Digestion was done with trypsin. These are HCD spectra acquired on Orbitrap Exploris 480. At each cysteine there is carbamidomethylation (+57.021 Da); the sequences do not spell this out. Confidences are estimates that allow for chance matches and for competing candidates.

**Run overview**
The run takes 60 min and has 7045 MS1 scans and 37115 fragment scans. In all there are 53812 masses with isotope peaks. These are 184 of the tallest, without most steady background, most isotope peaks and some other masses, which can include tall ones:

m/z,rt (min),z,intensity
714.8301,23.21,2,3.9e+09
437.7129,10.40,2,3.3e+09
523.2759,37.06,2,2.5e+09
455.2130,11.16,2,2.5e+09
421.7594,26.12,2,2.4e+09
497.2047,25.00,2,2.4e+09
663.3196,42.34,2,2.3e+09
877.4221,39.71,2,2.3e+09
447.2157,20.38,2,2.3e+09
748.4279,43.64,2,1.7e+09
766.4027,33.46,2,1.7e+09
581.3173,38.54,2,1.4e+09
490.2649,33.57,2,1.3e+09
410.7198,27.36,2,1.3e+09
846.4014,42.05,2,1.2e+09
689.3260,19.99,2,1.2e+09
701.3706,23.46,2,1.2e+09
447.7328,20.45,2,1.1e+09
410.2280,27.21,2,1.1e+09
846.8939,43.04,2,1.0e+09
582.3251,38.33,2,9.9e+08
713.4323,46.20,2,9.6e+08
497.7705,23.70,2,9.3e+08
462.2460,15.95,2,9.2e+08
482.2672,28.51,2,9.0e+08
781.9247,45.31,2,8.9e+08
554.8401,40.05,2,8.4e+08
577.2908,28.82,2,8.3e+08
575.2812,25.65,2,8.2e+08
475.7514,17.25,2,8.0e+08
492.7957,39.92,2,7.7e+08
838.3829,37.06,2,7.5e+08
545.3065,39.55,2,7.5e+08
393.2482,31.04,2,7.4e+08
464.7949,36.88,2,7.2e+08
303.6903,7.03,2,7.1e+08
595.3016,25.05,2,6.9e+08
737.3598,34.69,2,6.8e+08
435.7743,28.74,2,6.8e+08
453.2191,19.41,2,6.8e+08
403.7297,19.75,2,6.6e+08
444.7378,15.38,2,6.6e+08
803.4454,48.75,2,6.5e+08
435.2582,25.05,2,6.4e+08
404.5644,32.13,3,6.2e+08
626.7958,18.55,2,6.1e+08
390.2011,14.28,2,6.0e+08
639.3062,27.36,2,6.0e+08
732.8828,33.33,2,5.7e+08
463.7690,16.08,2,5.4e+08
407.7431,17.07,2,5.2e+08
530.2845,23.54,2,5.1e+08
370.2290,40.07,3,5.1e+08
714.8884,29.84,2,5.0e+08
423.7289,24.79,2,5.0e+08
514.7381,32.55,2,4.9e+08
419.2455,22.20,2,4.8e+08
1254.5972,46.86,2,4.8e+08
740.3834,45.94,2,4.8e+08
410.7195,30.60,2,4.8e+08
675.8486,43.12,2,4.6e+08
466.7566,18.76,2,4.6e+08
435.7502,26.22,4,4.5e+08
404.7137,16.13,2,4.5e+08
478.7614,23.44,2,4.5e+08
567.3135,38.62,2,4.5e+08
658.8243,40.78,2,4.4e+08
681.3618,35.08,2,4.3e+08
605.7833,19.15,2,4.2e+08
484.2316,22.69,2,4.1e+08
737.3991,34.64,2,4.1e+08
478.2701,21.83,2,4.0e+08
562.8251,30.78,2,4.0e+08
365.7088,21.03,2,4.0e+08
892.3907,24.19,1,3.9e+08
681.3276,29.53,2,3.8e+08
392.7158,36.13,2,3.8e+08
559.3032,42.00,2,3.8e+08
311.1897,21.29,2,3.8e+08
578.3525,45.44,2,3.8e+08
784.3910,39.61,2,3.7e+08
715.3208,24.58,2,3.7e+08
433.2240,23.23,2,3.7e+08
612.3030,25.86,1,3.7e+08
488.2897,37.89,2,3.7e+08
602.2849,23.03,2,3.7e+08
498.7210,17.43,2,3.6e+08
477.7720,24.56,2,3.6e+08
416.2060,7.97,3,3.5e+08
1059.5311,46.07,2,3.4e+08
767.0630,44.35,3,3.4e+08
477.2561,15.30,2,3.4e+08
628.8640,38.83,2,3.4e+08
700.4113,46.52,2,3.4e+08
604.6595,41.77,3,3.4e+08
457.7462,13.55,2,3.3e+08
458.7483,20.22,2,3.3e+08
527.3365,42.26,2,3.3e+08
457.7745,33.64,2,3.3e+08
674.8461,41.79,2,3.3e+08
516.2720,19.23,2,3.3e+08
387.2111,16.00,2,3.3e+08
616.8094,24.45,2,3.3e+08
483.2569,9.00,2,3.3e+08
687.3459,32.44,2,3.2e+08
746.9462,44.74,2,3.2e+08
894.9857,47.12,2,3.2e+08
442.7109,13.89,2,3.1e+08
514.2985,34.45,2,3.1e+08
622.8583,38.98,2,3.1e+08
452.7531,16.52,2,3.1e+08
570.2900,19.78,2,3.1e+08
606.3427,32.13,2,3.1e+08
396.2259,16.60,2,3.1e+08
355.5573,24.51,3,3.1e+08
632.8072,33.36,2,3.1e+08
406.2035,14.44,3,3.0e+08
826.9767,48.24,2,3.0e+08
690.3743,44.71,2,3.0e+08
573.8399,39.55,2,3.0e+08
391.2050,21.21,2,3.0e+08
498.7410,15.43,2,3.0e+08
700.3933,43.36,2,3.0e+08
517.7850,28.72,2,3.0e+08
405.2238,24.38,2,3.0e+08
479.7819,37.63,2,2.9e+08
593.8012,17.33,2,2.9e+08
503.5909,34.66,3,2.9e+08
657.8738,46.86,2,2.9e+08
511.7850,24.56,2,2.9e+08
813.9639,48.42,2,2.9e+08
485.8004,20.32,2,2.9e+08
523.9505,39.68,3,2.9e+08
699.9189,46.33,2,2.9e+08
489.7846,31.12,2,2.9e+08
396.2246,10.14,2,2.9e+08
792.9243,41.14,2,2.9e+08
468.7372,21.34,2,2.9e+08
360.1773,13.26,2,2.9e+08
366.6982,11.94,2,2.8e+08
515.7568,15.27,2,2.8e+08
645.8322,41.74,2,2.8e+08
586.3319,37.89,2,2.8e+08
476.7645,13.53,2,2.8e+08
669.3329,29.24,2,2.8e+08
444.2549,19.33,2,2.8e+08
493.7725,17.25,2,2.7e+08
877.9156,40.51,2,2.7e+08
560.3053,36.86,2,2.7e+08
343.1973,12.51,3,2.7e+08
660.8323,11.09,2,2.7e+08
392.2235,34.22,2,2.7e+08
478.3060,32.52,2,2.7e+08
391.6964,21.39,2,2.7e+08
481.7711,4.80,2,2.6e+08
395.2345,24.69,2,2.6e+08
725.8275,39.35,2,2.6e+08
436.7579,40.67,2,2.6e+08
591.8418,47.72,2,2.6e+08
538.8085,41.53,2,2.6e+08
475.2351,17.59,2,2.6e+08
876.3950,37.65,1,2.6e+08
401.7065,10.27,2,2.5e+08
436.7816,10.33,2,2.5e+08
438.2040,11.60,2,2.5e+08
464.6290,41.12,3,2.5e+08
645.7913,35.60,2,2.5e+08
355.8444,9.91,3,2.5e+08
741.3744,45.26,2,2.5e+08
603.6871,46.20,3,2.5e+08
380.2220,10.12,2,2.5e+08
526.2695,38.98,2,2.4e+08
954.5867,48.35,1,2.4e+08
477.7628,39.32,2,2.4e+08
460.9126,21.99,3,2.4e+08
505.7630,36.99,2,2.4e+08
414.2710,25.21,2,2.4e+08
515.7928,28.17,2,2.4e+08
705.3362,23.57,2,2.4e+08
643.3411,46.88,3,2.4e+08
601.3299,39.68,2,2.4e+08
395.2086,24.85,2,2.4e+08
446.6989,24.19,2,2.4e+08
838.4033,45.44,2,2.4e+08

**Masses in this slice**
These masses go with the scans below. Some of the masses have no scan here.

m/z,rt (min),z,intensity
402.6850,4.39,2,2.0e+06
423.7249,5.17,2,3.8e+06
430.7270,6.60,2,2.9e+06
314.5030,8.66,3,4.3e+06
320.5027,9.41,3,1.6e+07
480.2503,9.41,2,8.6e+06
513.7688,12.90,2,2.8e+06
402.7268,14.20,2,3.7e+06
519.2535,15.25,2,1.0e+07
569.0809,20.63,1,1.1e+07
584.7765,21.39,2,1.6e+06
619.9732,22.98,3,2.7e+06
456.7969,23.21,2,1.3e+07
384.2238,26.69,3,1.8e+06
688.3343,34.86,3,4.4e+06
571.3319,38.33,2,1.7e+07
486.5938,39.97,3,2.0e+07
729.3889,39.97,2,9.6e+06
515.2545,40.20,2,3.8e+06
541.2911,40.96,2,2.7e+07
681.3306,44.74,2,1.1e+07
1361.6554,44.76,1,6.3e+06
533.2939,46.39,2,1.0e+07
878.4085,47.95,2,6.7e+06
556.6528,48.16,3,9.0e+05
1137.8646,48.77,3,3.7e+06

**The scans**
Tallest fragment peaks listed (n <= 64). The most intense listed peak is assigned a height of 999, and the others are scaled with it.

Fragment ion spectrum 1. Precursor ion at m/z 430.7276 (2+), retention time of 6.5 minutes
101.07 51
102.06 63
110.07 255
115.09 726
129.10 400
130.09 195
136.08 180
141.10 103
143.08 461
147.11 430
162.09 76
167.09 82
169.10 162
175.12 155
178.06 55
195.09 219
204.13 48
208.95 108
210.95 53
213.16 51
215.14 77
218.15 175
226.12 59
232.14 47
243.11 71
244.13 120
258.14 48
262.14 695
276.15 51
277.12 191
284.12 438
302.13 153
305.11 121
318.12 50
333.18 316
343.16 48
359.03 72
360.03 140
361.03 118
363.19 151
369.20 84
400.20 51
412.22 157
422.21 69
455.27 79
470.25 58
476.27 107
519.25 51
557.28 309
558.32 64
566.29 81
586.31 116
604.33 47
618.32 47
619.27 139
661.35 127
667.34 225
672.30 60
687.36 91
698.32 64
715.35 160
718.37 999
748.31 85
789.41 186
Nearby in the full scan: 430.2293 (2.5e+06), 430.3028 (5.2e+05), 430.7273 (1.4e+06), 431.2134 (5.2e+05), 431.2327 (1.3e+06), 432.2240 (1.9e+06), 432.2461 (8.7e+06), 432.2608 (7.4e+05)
Peaks accounted for: 147.11 y(1)+, 276.15 y(2)+, 363.19 y(3)+, 476.27 y(4)+, 604.33 y(5)+, 661.35 y(6)+, 718.37 y(7)+, 789.41 y(8)+, 143.08 b(2)+, 129.10 y(1)-H2O+, 130.09 y(1)-NH3+, 258.14 y(2)-H2O+, 586.31 y(5)-H2O+, 115.09 a(2)+, 422.21 precursor-NH3++, 243.11 internal-GGQ, 101.07 immonium Q, 102.06 immonium E
Top hit: AAGGQLSEK, confident, 99%

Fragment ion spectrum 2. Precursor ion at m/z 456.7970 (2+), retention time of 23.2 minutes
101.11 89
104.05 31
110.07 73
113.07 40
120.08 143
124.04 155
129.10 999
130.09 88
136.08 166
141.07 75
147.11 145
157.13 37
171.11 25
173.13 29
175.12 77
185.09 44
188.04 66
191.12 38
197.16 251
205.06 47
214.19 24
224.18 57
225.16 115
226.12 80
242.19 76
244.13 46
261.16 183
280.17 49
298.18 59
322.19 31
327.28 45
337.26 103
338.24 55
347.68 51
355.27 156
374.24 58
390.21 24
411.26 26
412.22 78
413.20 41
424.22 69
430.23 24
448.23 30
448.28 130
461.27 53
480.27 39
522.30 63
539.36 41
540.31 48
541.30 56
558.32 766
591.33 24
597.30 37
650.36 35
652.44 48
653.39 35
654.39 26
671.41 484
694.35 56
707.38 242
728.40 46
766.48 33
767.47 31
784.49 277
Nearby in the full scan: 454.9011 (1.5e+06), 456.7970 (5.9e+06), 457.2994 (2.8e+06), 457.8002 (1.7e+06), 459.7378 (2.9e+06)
Peaks accounted for: 147.11 y(1)+, 261.16 y(2)+, 374.24 y(3)+, 461.27 y(4)+, 558.32 y(5)+, 671.41 y(6)+, 784.49 y(7)+, 242.19 b(2)+, 355.27 b(3)+, 539.36 b(5)+, 652.44 b(6)+, 766.48 b(7)+, 129.10 y(1)-H2O+, 130.09 y(1)-NH3+, 244.13 y(2)-NH3+, 540.31 y(5)-H2O+, 541.30 y(5)-NH3+, 653.39 y(6)-H2O+, 654.39 y(6)-NH3+, 767.47 y(7)-NH3+, 224.18 b(2)-H2O+, 225.16 b(2)-NH3+, 337.26 b(3)-H2O+, 338.24 b(3)-NH3+, 101.11 a(1)+, 214.19 a(2)+, 327.28 a(3)+, 448.28 precursor-NH3++, 185.09 internal-PS, 280.17 internal-LPS-H2O, 298.18 internal-LPS, 411.26 internal-LLPS, 412.22 internal-PSIN
Top hit: KLLPSINK, confident, 99%

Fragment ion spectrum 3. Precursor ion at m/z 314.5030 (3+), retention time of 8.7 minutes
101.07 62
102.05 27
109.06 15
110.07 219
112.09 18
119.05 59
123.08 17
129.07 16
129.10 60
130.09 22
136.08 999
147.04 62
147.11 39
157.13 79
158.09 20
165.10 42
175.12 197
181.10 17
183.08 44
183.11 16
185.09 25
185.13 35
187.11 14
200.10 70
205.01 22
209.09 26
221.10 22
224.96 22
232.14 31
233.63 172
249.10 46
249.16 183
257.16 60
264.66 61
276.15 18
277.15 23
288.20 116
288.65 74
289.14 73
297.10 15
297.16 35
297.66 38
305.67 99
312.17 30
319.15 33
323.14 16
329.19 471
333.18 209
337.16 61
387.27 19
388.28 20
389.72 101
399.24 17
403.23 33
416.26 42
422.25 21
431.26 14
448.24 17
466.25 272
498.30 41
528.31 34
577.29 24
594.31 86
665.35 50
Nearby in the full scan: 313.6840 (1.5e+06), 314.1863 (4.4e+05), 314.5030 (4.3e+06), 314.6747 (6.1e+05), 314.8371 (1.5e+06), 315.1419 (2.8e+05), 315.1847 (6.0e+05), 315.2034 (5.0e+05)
Peaks accounted for: 175.12 y(1)+, 232.14 y(2)+, 329.19 y(3)+, 165.10 y(3)++, 466.25 y(4)+, 233.63 y(4)++, 594.31 y(5)+, 297.66 y(5)++, 665.35 y(6)+, 333.18 y(6)++, 389.72 y(7)++, 277.15 b(2)+, 158.09 y(1)-NH3+, 312.17 y(3)-NH3+, 448.24 y(4)-H2O+, 577.29 y(5)-NH3+, 289.14 y(5)-NH3++, 249.16 a(2)+, 157.13 internal-LA-CO, 185.13 internal-LA, 200.10 internal-AQ, 337.16 internal-AQH, 101.07 immonium Q, 110.07 immonium H, 112.09 immonium R-NH3, 136.08 immonium Y
Top hit: YLAQHPGR, confident, 99%

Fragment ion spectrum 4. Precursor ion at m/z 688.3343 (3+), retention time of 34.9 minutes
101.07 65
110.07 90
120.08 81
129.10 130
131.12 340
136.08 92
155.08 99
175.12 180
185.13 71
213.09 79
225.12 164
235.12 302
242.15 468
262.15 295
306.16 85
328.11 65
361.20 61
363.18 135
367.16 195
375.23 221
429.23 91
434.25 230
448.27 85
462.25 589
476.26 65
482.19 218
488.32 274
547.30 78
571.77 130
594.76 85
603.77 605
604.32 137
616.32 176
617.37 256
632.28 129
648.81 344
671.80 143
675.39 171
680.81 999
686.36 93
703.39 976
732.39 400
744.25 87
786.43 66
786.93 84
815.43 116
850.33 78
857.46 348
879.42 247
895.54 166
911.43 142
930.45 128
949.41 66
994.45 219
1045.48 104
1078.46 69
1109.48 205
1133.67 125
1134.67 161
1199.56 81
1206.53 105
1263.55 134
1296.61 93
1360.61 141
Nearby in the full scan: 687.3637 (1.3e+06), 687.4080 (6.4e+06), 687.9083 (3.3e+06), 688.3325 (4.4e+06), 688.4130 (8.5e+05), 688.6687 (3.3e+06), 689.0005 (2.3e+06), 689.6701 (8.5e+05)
Peaks accounted for: 175.12 y(1)+, 262.15 y(2)+, 375.23 y(3)+, 488.32 y(4)+, 617.37 y(5)+, 732.39 y(6)+, 879.42 y(7)+, 994.45 y(8)+, 1109.48 y(9)+, 1206.53 y(10)+, 603.77 y(10)++, 1263.55 y(11)+, 632.28 y(11)++, 1360.61 y(12)+, 680.81 y(12)++, 911.43 y(17)++, 242.15 b(2)+, 476.26 b(4)+, 547.30 b(5)+, 604.32 b(6)+, 703.39 b(7)+, 857.46 b(9)+, 429.23 b(9)++, 815.43 y(7)-CH4SO+, 930.45 y(8)-CH4SO+, 1045.48 y(9)-CH4SO+, 571.77 y(10)-CH4SO++, 594.76 y(10)-H2O++, 1199.56 y(11)-CH4SO+, 1296.61 y(12)-CH4SO+, 648.81 y(12)-CH4SO++, 671.80 y(12)-H2O++, 225.12 b(2)-NH3+, 686.36 b(7)-NH3+, 675.39 a(7)+, 155.08 internal-PG, 213.09 internal-PD, 235.12 internal-PH, 306.16 internal-PHA, 328.11 internal-PDD, 363.18 internal-QPH, 367.16 internal-PGPD, 462.25 internal-PHAGV, 482.19 internal-PGPDD, 101.07 immonium Q, 110.07 immonium H
Top hit: IQPHAGVPGPDDM[+15.9949]DELLSR, confident, 99%

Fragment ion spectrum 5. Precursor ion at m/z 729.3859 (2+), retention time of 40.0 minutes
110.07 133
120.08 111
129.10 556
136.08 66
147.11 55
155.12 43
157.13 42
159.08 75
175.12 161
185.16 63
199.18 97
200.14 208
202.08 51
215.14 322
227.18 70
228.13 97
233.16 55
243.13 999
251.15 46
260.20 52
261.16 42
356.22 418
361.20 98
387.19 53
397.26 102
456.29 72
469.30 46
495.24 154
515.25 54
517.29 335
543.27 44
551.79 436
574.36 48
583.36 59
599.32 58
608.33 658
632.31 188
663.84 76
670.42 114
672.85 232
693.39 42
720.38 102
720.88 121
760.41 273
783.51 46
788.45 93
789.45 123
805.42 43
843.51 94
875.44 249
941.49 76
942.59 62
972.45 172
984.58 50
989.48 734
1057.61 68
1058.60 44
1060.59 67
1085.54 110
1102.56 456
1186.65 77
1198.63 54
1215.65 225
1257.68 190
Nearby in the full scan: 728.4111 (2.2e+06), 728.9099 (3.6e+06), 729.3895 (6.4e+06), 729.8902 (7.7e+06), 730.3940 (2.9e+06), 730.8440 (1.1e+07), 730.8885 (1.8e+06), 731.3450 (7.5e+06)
Peaks accounted for: 175.12 y(1)+, 361.20 y(2)+, 517.29 y(4)+, 632.31 y(5)+, 760.41 y(6)+, 875.44 y(7)+, 989.48 y(8)+, 495.24 y(8)++, 1102.56 y(9)+, 551.79 y(9)++, 1215.65 y(10)+, 608.33 y(10)++, 672.85 y(11)++, 243.13 b(2)+, 356.22 b(3)+, 469.30 b(4)+, 941.49 b(8)+, 972.45 y(8)-NH3+, 1085.54 y(9)-NH3+, 543.27 y(9)-NH3++, 1198.63 y(10)-NH3+, 599.32 y(10)-H2O++, 663.84 y(11)-H2O++, 215.14 a(2)+, 720.38 precursor-H2O++, 720.88 precursor-NH3++, 199.18 internal-IL-CO, 200.14 internal-LN-CO, 227.18 internal-IL, 228.13 internal-LN
Top hit: LEILNDKDGVWR, fairly confident, 90%

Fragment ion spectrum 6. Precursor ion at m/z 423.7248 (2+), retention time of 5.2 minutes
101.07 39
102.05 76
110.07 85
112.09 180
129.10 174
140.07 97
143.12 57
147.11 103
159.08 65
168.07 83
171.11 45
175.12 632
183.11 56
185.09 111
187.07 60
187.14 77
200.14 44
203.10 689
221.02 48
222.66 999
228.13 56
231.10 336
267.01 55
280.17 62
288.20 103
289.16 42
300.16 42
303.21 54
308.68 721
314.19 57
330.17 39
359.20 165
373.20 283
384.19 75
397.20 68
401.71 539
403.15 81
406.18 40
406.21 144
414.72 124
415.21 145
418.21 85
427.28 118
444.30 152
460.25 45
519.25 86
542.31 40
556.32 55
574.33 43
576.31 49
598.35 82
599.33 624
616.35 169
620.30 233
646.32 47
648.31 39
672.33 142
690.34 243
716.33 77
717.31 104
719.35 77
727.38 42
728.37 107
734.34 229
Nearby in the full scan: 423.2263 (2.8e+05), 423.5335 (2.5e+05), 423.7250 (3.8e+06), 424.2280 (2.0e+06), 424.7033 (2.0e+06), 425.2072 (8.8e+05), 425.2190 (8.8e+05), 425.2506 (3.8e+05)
Peaks accounted for: 175.12 y(1)+, 444.30 y(3)+, 280.17 y(4)++, 616.35 y(5)+, 308.68 y(5)++, 373.20 y(6)++, 231.10 b(2)+, 403.15 b(4)+, 672.33 b(6)+, 314.19 y(2)-NH3+, 427.28 y(3)-NH3+, 542.31 y(4)-NH3+, 598.35 y(5)-H2O+, 599.33 y(5)-NH3+, 727.38 y(6)-H2O+, 728.37 y(6)-NH3+, 203.10 a(2)+, 414.72 precursor-H2O++, 415.21 precursor-NH3++, 159.08 internal-EG-CO, 187.07 internal-EG, 102.05 immonium E, 112.09 immonium R-NH3
Top hit: TEGDLRR, confident, 99%

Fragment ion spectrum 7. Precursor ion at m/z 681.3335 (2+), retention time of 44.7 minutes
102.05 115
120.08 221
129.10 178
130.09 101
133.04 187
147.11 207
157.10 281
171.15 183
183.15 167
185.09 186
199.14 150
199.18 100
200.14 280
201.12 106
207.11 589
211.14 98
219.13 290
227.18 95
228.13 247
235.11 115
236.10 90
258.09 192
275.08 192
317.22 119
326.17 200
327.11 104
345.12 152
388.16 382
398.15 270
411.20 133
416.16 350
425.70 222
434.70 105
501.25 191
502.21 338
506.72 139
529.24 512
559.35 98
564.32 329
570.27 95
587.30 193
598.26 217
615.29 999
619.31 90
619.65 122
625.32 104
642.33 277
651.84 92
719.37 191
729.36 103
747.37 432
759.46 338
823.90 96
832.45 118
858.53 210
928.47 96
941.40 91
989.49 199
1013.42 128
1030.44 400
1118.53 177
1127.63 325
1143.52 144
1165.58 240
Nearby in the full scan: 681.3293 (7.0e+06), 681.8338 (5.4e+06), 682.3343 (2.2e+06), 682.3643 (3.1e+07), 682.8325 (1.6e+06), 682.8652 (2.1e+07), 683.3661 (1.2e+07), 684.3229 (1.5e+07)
Peaks accounted for: 219.13 y(2)+, 747.37 y(7)+, 228.13 b(2)+, 388.16 b(3)+, 502.21 b(4)+, 615.29 b(5)+, 1030.44 b(9)+, 1143.52 b(10)+, 201.12 y(2)-H2O+, 729.36 y(7)-H2O+, 598.26 b(5)-NH3+, 941.40 b(8)-H2O+, 1013.42 b(9)-NH3+, 200.14 a(2)+, 587.30 a(5)+, 327.11 internal-PCS-H2O, 345.12 internal-PCS, 416.16 internal-PCSA, 501.25 internal-LCNI, 529.24 internal-PCSAL, 642.33 internal-PCSALL, 133.04 immonium C(cam)
Top hit: NLCNIPCSALLS, confident, 99%

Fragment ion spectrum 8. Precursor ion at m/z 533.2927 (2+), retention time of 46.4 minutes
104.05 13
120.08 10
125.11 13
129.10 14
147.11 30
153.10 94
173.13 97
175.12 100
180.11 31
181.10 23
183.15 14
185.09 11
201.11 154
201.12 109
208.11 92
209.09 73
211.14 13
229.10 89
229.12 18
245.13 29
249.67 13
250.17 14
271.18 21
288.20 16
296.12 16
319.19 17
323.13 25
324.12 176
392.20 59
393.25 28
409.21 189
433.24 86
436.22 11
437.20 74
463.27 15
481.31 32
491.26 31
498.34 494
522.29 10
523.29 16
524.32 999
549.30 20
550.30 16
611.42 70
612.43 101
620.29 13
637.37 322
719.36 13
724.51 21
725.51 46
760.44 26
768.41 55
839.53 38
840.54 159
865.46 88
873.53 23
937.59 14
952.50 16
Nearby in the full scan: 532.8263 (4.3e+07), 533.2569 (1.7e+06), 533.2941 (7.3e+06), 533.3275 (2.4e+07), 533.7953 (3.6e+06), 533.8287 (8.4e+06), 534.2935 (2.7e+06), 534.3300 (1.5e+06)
Peaks accounted for: 147.11 y(1)+, 393.25 y(3)+, 637.37 y(5)+, 319.19 y(5)++, 768.41 y(6)+, 865.46 y(7)+, 433.24 y(7)++, 952.50 y(8)+, 201.12 b(2)+, 129.10 y(1)-H2O+, 523.29 y(4)-NH3+, 173.13 a(2)+, 392.20 internal-PFF, 491.26 internal-PFFV, 620.29 internal-PMPFF, 719.36 internal-PMPFFV, 104.05 immonium M, 120.08 immonium F
Top hit: LSPMPFFVK, confident, 99%
Probable co-eluting peptide: QPDLIPLLR [z=2] - 175.12 y(1)+, 288.20 y(2)+, 498.34 y(4)+, 611.42 y(5)+, 724.51 y(6)+, 839.53 y(7)+

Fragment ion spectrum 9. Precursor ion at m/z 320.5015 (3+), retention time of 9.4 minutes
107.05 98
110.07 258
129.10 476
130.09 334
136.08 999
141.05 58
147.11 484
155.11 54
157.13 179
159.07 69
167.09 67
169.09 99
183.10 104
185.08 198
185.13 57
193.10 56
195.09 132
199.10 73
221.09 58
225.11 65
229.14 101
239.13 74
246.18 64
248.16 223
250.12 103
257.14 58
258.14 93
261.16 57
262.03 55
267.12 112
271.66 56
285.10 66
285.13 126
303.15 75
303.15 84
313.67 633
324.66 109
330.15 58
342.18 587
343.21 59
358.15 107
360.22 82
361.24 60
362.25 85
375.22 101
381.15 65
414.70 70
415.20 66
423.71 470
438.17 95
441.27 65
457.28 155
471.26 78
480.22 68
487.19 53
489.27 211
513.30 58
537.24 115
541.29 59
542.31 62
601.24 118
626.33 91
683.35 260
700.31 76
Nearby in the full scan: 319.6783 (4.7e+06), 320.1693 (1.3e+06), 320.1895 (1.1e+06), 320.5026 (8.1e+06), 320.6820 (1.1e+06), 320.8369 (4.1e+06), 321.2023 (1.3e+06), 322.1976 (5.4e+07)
Peaks accounted for: 147.11 y(1)+, 246.18 y(2)+, 360.22 y(3)+, 489.27 y(4)+, 626.33 y(5)+, 313.67 y(5)++, 683.35 y(6)+, 342.18 y(6)++, 423.71 y(7)++, 129.10 y(1)-H2O+, 130.09 y(1)-NH3+, 471.26 y(4)-H2O+, 414.70 y(7)-H2O++, 415.20 y(7)-NH3++, 167.09 internal-GH-CO, 193.10 internal-YG-CO, 195.09 internal-GH, 221.09 internal-YG, 358.15 internal-YGH, 381.15 internal-HEN, 438.17 internal-GHEN, 480.22 internal-HENV, 487.19 internal-YGHE, 110.07 immonium H, 136.08 immonium Y
Top hit: LYGHENVK, confident, 99%

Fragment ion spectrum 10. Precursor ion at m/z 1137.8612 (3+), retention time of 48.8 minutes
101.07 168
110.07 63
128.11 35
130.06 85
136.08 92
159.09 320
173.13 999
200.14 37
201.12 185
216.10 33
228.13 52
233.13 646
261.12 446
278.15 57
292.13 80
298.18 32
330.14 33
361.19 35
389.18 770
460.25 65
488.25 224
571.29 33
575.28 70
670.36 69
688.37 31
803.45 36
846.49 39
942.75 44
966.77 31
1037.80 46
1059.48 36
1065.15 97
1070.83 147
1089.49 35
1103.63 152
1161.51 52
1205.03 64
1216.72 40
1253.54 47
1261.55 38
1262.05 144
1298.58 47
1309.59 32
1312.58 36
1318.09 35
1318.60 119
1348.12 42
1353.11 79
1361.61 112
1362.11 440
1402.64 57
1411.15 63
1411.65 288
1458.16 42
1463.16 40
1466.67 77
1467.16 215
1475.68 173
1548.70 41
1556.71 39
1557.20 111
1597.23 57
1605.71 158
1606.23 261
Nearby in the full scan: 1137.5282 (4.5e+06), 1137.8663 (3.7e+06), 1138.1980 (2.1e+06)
Peaks accounted for: no assignments
Top hit: none found

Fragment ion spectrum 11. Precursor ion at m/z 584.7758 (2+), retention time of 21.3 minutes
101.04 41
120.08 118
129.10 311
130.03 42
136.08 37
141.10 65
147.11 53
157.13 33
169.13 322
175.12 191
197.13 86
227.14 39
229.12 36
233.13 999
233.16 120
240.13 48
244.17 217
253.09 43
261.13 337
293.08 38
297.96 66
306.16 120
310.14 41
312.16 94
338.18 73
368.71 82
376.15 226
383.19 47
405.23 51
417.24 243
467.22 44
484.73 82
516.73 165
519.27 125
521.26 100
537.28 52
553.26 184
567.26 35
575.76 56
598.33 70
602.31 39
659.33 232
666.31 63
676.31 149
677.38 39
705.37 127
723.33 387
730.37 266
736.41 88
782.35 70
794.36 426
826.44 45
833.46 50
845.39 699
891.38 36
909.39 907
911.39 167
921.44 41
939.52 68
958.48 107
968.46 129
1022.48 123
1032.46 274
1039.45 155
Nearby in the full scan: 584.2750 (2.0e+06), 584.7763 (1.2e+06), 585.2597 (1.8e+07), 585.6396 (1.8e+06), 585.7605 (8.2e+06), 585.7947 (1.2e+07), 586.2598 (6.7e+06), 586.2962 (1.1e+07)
Peaks accounted for: 175.12 y(1)+, 338.18 y(2)+, 467.22 y(3)+, 782.35 y(5)+, 911.39 y(6)+, 1039.45 y(7)+, 240.13 b(2)-NH3+, 575.76 precursor-NH3++, 136.08 immonium Y
Top hit: KQEWEEYR via the M+1 peak, fairly confident, 90%

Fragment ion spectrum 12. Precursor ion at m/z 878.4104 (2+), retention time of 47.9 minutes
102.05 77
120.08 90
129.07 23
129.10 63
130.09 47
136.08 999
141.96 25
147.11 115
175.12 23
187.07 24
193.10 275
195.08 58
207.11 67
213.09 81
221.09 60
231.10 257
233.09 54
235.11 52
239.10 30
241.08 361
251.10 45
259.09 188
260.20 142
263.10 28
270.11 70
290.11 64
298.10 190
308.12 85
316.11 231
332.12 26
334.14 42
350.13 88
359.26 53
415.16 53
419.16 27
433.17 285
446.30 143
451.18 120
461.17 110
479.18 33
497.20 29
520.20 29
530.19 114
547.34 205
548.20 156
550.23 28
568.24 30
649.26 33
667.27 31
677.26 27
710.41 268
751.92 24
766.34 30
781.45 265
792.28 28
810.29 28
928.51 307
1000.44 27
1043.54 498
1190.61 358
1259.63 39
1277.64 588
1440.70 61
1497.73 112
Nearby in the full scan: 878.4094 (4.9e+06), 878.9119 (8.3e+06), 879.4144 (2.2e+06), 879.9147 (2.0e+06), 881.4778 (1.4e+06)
Peaks accounted for: 147.11 y(1)+, 260.20 y(2)+, 359.26 y(3)+, 446.30 y(4)+, 547.34 y(5)+, 710.41 y(6)+, 781.45 y(7)+, 928.51 y(8)+, 1043.54 y(9)+, 1190.61 y(10)+, 1277.64 y(11)+, 1440.70 y(12)+, 1497.73 y(13)+, 259.09 b(2)+, 316.11 b(3)+, 479.18 b(4)+, 129.10 y(1)-H2O+, 130.09 y(1)-NH3+, 1259.63 y(11)-H2O+, 241.08 b(2)-H2O+, 298.10 b(3)-H2O+, 461.17 b(4)-H2O+, 548.20 b(5)-H2O+, 810.29 b(7)-H2O+, 102.05 a(1)+, 231.10 a(2)+, 451.18 a(4)+, 187.07 internal-EG, 193.10 internal-GY-CO, 207.11 internal-SF-CO, 221.09 internal-GY, 233.09 internal-YS-H2O, 235.11 internal-SF, 251.10 internal-YS, 263.10 internal-FD, 290.11 internal-GYS-H2O, 308.12 internal-GYS, 332.12 internal-EGY-H2O, 334.14 internal-DFA, 350.13 internal-EGY, 497.20 internal-SFDF, 120.08 immonium F, 136.08 immonium Y
Top hit: EEGYSFDFAYTSVLK, confident, 99%

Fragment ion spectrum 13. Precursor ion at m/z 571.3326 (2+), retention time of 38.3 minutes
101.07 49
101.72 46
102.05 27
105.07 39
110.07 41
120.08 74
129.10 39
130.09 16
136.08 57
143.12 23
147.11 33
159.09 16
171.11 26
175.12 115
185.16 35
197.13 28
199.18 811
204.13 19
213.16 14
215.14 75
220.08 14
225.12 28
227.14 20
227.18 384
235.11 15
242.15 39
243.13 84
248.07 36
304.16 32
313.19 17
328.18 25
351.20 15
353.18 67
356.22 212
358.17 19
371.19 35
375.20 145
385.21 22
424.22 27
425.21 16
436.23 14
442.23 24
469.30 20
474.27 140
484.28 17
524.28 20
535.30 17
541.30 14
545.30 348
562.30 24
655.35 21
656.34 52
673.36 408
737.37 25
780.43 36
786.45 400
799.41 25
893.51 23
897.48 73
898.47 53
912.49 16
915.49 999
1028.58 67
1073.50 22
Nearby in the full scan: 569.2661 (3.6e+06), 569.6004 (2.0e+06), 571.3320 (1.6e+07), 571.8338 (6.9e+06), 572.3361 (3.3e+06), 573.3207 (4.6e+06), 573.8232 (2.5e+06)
Peaks accounted for: 175.12 y(1)+, 304.16 y(2)+, 375.20 y(3)+, 474.27 y(4)+, 545.30 y(5)+, 673.36 y(6)+, 786.45 y(7)+, 915.49 y(8)+, 1028.58 y(9)+, 227.18 b(2)+, 356.22 b(3)+, 469.30 b(4)+, 358.17 y(3)-NH3+, 655.35 y(6)-H2O+, 656.34 y(6)-NH3+, 328.18 y(6)-H2O++, 385.21 y(7)-NH3++, 897.48 y(8)-H2O+, 898.47 y(8)-NH3+, 199.18 a(2)+, 143.12 internal-AV-CO, 171.11 internal-AV, 215.14 internal-IE-CO, 225.12 internal-IE-H2O, 242.15 internal-LQ, 243.13 internal-IE, 313.19 internal-LQA, 353.18 internal-ELQ-H2O, 371.19 internal-ELQ, 442.23 internal-ELQA, 484.28 internal-IELQ, 101.07 immonium Q, 102.05 immonium E
Top hit: LIELQAVAER, confident, 99%

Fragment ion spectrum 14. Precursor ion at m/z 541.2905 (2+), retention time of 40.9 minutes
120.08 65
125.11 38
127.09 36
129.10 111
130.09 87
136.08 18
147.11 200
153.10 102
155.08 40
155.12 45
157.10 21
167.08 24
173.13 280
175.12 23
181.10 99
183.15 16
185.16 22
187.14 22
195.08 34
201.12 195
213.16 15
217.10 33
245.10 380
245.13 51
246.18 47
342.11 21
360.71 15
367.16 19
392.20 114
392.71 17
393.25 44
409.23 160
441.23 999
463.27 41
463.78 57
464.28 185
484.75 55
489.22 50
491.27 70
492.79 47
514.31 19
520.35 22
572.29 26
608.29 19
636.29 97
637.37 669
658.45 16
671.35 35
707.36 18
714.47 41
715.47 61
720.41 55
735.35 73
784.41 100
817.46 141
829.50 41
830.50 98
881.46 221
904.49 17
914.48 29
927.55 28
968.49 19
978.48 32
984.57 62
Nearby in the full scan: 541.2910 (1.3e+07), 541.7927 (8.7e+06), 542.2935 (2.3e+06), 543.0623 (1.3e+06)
Against scan 8, this peptide measures about 16.00 Da heavier. Shared peaks include that scan's b(2)+, y(1)+, y(3)+ and y(5)+. Moved by the same mass, divided by the ion's charge: scan 8's y(6)+ to 784.41, y(7)+ to 881.46, y(7)++ to 441.23, y(8)+ to 968.49.
Peaks accounted for: 147.11 y(1)+, 246.18 y(2)+, 393.25 y(3)+, 637.37 y(5)+, 784.41 y(6)+, 392.71 y(6)++, 881.46 y(7)+, 441.23 y(7)++, 968.49 y(8)+, 484.75 y(8)++, 201.12 b(2)+, 129.10 y(1)-H2O+, 130.09 y(1)-NH3+, 720.41 y(6)-CH4SO+, 360.71 y(6)-CH4SO++, 817.46 y(7)-CH4SO+, 409.23 y(7)-CH4SO++, 904.49 y(8)-CH4SO+, 173.13 a(2)+, 217.10 internal-PM[+15.9949]-CO, 245.10 internal-PM[+15.9949], 245.13 internal-PF, 392.20 internal-PFF, 489.22 internal-PM[+15.9949]PF, 491.27 internal-PFFV, 636.29 internal-PM[+15.9949]PFF, 735.35 internal-PM[+15.9949]PFFV, 120.08 immonium F
Top hit: LSPM[+15.9949]PFFVK, confident, 99%

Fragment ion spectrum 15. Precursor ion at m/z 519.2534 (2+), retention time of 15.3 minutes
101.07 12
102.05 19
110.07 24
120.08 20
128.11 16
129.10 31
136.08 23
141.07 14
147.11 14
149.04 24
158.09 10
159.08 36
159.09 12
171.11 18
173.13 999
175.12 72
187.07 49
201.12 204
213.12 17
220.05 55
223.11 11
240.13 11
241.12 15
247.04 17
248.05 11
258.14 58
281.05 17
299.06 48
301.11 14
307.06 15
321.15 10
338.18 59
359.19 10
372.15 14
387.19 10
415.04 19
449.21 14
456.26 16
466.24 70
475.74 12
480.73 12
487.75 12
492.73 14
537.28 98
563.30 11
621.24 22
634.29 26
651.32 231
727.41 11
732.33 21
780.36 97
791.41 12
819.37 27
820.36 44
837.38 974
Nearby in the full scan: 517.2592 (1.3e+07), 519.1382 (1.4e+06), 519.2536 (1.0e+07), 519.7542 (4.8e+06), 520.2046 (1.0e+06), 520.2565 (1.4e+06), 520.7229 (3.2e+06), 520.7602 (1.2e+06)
Peaks accounted for: 175.12 y(1)+, 338.18 y(2)+, 466.24 y(3)+, 537.28 y(4)+, 651.32 y(5)+, 780.36 y(6)+, 837.38 y(7)+, 475.74 y(8)++, 201.12 b(2)+, 258.14 b(3)+, 387.19 b(4)+, 158.09 y(1)-NH3+, 321.15 y(2)-NH3+, 449.21 y(3)-NH3+, 634.29 y(5)-NH3+, 819.37 y(7)-H2O+, 820.36 y(7)-NH3+, 240.13 b(3)-H2O+, 173.13 a(2)+, 359.19 a(4)+, 159.08 internal-GE-CO, 171.11 internal-LG, 187.07 internal-GE, 301.11 internal-GEN, 372.15 internal-GENA, 101.07 immonium Q, 102.05 immonium E, 136.08 immonium Y
Top hit: SLGENAQYR, confident, 99%

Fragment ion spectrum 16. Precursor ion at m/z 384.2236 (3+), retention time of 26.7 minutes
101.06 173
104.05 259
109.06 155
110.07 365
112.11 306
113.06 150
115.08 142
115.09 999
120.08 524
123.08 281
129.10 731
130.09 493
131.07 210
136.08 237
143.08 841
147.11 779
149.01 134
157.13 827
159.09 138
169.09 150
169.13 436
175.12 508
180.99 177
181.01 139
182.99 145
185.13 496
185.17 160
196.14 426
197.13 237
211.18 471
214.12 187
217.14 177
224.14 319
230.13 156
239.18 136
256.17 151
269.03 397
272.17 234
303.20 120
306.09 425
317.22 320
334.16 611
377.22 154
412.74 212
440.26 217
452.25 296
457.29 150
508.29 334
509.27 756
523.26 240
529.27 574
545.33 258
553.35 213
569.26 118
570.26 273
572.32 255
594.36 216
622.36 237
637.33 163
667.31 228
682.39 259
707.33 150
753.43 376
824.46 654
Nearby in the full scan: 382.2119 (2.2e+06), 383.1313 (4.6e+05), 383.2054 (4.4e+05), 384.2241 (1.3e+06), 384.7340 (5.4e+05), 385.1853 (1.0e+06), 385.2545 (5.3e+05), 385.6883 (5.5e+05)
Peaks accounted for: 147.11 y(1)+, 303.20 y(3)+, 440.26 y(4)+, 553.35 y(5)+, 682.39 y(6)+, 753.43 y(7)+, 377.22 y(7)++, 824.46 y(8)+, 412.74 y(8)++, 143.08 b(2)+, 214.12 b(3)+, 129.10 y(1)-H2O+, 130.09 y(1)-NH3+, 115.09 a(2)+, 256.17 internal-AAL, 110.07 immonium H
Top hit: AAALAAEIHGVK, confident, 99%

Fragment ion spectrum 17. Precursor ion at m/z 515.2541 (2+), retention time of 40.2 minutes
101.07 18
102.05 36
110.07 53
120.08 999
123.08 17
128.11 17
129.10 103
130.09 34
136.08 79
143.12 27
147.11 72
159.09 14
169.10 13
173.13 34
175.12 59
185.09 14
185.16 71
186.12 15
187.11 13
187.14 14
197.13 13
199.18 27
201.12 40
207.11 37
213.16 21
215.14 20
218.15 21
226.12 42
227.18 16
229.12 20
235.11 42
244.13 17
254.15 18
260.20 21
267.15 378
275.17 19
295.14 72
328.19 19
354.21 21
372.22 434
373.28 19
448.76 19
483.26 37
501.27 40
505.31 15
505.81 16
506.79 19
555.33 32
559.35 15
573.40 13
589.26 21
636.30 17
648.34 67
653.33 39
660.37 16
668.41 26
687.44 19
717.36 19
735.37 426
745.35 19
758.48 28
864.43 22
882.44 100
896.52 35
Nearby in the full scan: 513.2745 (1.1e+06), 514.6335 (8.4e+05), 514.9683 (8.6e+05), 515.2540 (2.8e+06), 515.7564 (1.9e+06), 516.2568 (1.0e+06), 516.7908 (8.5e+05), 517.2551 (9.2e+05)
Peaks accounted for: 147.11 y(1)+, 218.15 y(2)+, 275.17 y(3)+, 372.22 y(4)+, 501.27 y(5)+, 648.34 y(6)+, 735.37 y(7)+, 882.44 y(8)+, 295.14 b(2)+, 129.10 y(1)-H2O+, 130.09 y(1)-NH3+, 201.12 y(2)-NH3+, 354.21 y(4)-H2O+, 483.26 y(5)-H2O+, 717.36 y(7)-H2O+, 864.43 y(8)-H2O+, 267.15 a(2)+, 207.11 internal-FS-CO, 226.12 internal-PGA, 235.11 internal-FS, 102.05 immonium E, 120.08 immonium F
Top hit: FFSFEPGAK, confident, 99%

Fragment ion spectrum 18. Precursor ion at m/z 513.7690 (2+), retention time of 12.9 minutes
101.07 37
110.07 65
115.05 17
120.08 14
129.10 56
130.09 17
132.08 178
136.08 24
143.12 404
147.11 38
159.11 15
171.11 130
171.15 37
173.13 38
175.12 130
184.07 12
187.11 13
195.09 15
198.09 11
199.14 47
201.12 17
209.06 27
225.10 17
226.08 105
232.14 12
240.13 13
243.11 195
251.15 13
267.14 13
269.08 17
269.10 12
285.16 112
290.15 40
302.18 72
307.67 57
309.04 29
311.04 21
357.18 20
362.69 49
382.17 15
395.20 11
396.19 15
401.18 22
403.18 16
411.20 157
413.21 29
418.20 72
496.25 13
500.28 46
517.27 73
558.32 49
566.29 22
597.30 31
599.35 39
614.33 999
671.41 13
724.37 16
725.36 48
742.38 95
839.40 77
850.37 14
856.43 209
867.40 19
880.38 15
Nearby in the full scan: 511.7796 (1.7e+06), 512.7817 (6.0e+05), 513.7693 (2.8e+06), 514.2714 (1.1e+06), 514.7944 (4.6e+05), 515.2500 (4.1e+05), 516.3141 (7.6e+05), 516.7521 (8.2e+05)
Peaks accounted for: 175.12 y(1)+, 290.15 y(2)+, 418.20 y(3)+, 517.27 y(4)+, 614.33 y(5)+, 307.67 y(5)++, 742.38 y(6)+, 856.43 y(7)+, 171.11 b(2)+, 285.16 b(3)+, 413.21 b(4)+, 401.18 y(3)-NH3+, 597.30 y(5)-NH3+, 724.37 y(6)-H2O+, 725.36 y(6)-NH3+, 362.69 y(6)-H2O++, 839.40 y(7)-NH3+, 267.14 b(3)-H2O+, 395.20 b(4)-H2O+, 396.19 b(4)-NH3+, 143.12 a(2)+, 243.11 internal-NQ, 101.07 immonium Q
Top hit: GINQPVQDR, confident, 99%

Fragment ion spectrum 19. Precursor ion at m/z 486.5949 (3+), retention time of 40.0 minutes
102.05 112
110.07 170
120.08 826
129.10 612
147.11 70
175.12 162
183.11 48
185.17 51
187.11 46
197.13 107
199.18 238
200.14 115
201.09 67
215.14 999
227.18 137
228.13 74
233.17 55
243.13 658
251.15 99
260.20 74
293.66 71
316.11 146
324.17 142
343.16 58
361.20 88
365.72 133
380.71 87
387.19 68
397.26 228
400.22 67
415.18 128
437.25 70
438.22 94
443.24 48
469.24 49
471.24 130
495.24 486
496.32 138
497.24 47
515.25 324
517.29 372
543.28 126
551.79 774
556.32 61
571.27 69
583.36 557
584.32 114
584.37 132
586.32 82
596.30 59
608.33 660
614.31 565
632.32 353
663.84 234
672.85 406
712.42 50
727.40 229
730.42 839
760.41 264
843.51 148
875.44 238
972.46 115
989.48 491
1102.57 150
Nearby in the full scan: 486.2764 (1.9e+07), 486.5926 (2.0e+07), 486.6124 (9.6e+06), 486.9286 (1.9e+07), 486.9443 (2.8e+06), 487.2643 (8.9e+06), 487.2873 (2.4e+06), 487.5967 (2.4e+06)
The same neutral mass as scan 5, at another charge and at about the same time. The peaks in common include that scan's y(6)+, y(7)+, y(8)+, y(8)++, y(9)+, y(9)++, y(10)++ and y(11)++.
Peaks accounted for: 175.12 y(1)+, 361.20 y(2)+, 517.29 y(4)+, 632.32 y(5)+, 760.41 y(6)+, 380.71 y(6)++, 875.44 y(7)+, 438.22 y(7)++, 989.48 y(8)+, 495.24 y(8)++, 1102.57 y(9)+, 551.79 y(9)++, 608.33 y(10)++, 672.85 y(11)++, 243.13 b(2)+, 443.24 y(3)-NH3+, 972.46 y(8)-NH3+, 543.28 y(9)-NH3++, 663.84 y(11)-H2O++, 215.14 a(2)+, 199.18 internal-IL-CO, 200.14 internal-LN-CO, 227.18 internal-IL, 228.13 internal-LN, 343.16 internal-LND, 400.22 internal-KDGV, 102.05 immonium E
Top hit: LEILNDKDGVWR, confident, 99%

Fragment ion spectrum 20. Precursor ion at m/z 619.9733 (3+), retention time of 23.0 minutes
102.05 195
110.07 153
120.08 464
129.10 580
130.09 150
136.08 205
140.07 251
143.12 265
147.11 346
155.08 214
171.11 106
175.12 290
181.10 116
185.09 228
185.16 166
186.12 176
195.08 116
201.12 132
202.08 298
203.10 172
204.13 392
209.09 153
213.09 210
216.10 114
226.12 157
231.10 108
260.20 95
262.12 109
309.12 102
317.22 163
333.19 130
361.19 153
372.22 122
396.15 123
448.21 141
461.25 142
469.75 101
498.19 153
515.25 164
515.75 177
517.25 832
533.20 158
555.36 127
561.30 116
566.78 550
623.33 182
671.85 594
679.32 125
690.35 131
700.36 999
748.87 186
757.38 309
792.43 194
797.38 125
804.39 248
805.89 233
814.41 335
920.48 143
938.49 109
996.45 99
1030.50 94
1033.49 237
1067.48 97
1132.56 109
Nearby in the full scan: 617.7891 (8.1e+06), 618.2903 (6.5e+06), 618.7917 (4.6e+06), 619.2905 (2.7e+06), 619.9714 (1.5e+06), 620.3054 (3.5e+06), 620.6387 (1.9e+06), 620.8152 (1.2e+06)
Peaks accounted for: 147.11 y(1)+, 204.13 y(2)+, 317.22 y(3)+, 1033.49 y(9)+, 517.25 y(9)++, 1132.56 y(10)+, 566.78 y(10)++, 623.33 y(11)++, 671.85 y(12)++, 700.36 y(13)++, 757.38 y(14)++, 814.41 y(15)++, 231.10 b(2)+, 129.10 y(1)-H2O+, 130.09 y(1)-NH3+, 186.12 y(2)-H2O+, 748.87 y(14)-NH3++, 805.89 y(15)-NH3++, 213.09 b(2)-H2O+, 498.19 b(5)-H2O+, 102.05 a(1)+, 203.10 a(2)+, 143.12 internal-LG-CO, 155.08 internal-GP, 171.11 internal-LG, 216.10 internal-TN
Top hit: ETNNGPLVSDRNDELGK, fairly confident, 90%

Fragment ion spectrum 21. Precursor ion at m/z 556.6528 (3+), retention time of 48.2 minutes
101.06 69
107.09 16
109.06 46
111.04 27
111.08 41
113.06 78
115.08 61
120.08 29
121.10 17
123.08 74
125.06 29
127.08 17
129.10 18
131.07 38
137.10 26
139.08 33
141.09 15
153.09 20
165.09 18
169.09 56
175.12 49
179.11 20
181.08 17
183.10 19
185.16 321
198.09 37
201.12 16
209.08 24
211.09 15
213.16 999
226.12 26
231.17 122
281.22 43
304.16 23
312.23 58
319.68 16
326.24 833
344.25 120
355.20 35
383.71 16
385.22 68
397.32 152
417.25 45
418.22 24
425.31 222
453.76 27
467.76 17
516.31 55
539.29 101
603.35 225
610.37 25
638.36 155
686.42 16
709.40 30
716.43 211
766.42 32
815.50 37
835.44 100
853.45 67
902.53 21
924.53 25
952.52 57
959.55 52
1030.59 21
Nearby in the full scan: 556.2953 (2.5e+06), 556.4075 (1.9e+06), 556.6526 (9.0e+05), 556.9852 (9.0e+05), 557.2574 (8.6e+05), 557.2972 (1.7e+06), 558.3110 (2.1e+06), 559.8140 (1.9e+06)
Peaks accounted for: 175.12 y(1)+, 304.16 y(2)+, 417.25 y(3)+, 516.31 y(4)+, 603.35 y(5)+, 716.43 y(6)+, 815.50 y(7)+, 902.53 y(8)+, 959.55 y(9)+, 1030.59 y(10)+, 385.22 b(3)+, 539.29 b(5)+, 638.36 b(6)+, 319.68 b(6)++, 709.40 b(7)+, 355.20 b(7)++, 766.42 b(8)+, 383.71 b(8)++, 853.45 b(9)+, 952.52 b(10)+, 835.44 b(9)-H2O+, 418.22 b(9)-H2O++, 467.76 b(10)-H2O++, 610.37 a(6)+, 924.53 a(10)+
Top hit: RLDPGVAGSVLSVLER, confident, 99%

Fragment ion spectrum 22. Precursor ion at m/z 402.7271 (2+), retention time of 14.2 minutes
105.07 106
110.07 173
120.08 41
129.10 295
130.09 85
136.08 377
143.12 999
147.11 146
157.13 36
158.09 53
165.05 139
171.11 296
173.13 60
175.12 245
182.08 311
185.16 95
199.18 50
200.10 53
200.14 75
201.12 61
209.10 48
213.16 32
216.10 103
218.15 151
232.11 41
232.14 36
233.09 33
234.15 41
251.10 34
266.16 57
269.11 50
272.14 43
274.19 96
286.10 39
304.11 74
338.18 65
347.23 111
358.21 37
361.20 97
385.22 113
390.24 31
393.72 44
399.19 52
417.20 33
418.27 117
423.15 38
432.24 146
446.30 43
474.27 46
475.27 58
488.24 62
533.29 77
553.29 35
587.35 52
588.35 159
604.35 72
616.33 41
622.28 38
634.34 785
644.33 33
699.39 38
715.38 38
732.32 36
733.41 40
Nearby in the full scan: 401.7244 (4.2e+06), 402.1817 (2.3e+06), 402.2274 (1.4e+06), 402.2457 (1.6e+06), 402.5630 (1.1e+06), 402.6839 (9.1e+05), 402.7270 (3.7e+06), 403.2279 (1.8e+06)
Peaks accounted for: 147.11 y(1)+, 218.15 y(2)+, 418.27 y(4)+, 533.29 y(5)+, 634.34 y(6)+, 733.41 y(7)+, 171.11 b(2)+, 129.10 y(1)-H2O+, 130.09 y(1)-NH3+, 200.14 y(2)-H2O+, 201.12 y(2)-NH3+, 616.33 y(6)-H2O+, 358.21 y(7)-H2O++, 143.12 a(2)+, 393.72 precursor-H2O++, 286.10 internal-TDS-H2O, 304.11 internal-TDS, 417.20 internal-TDSL
Top hit: AVTDSLAK, confident, 98%

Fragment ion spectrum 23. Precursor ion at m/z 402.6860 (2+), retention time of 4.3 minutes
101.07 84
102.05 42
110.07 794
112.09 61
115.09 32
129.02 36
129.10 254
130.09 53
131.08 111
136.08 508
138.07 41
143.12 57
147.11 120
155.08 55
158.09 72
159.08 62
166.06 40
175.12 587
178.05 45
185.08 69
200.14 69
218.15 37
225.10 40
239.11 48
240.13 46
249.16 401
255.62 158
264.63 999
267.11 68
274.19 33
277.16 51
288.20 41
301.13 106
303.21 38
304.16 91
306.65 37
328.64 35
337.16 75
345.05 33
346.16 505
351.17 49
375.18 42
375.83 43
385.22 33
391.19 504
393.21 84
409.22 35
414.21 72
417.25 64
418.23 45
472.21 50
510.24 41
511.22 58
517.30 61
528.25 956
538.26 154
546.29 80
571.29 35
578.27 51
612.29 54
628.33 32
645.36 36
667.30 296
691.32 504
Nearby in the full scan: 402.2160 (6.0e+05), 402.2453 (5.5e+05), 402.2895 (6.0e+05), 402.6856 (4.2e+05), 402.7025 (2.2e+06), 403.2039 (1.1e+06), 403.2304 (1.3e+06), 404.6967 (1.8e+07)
Peaks accounted for: no assignments
Top hit: unknown

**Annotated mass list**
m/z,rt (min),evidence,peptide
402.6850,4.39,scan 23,unknown
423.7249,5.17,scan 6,TEGDLRR
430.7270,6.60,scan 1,AAGGQLSEK
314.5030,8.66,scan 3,YLAQHPGR
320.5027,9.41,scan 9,LYGHENVK
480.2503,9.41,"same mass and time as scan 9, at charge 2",LYGHENVK
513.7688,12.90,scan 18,GINQPVQDR
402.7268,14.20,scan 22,AVTDSLAK
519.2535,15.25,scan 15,SLGENAQYR
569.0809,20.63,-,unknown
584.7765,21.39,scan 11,KQEWEEYR via the M+1 peak
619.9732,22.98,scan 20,ETNNGPLVSDRNDELGK
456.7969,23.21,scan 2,KLLPSINK
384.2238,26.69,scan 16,AAALAAEIHGVK
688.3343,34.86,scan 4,IQPHAGVPGPDDM[+15.9949]DELLSR
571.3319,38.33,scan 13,LIELQAVAER
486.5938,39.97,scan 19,LEILNDKDGVWR
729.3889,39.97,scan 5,LEILNDKDGVWR
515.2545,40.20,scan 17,FFSFEPGAK
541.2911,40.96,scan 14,LSPM[+15.9949]PFFVK
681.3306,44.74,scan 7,NLCNIPCSALLS
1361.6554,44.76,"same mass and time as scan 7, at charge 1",NLCNIPCSALLS
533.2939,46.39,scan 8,LSPMPFFVK
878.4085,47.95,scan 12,EEGYSFDFAYTSVLK
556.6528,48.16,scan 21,RLDPGVAGSVLSVLER
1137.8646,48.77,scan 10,unknown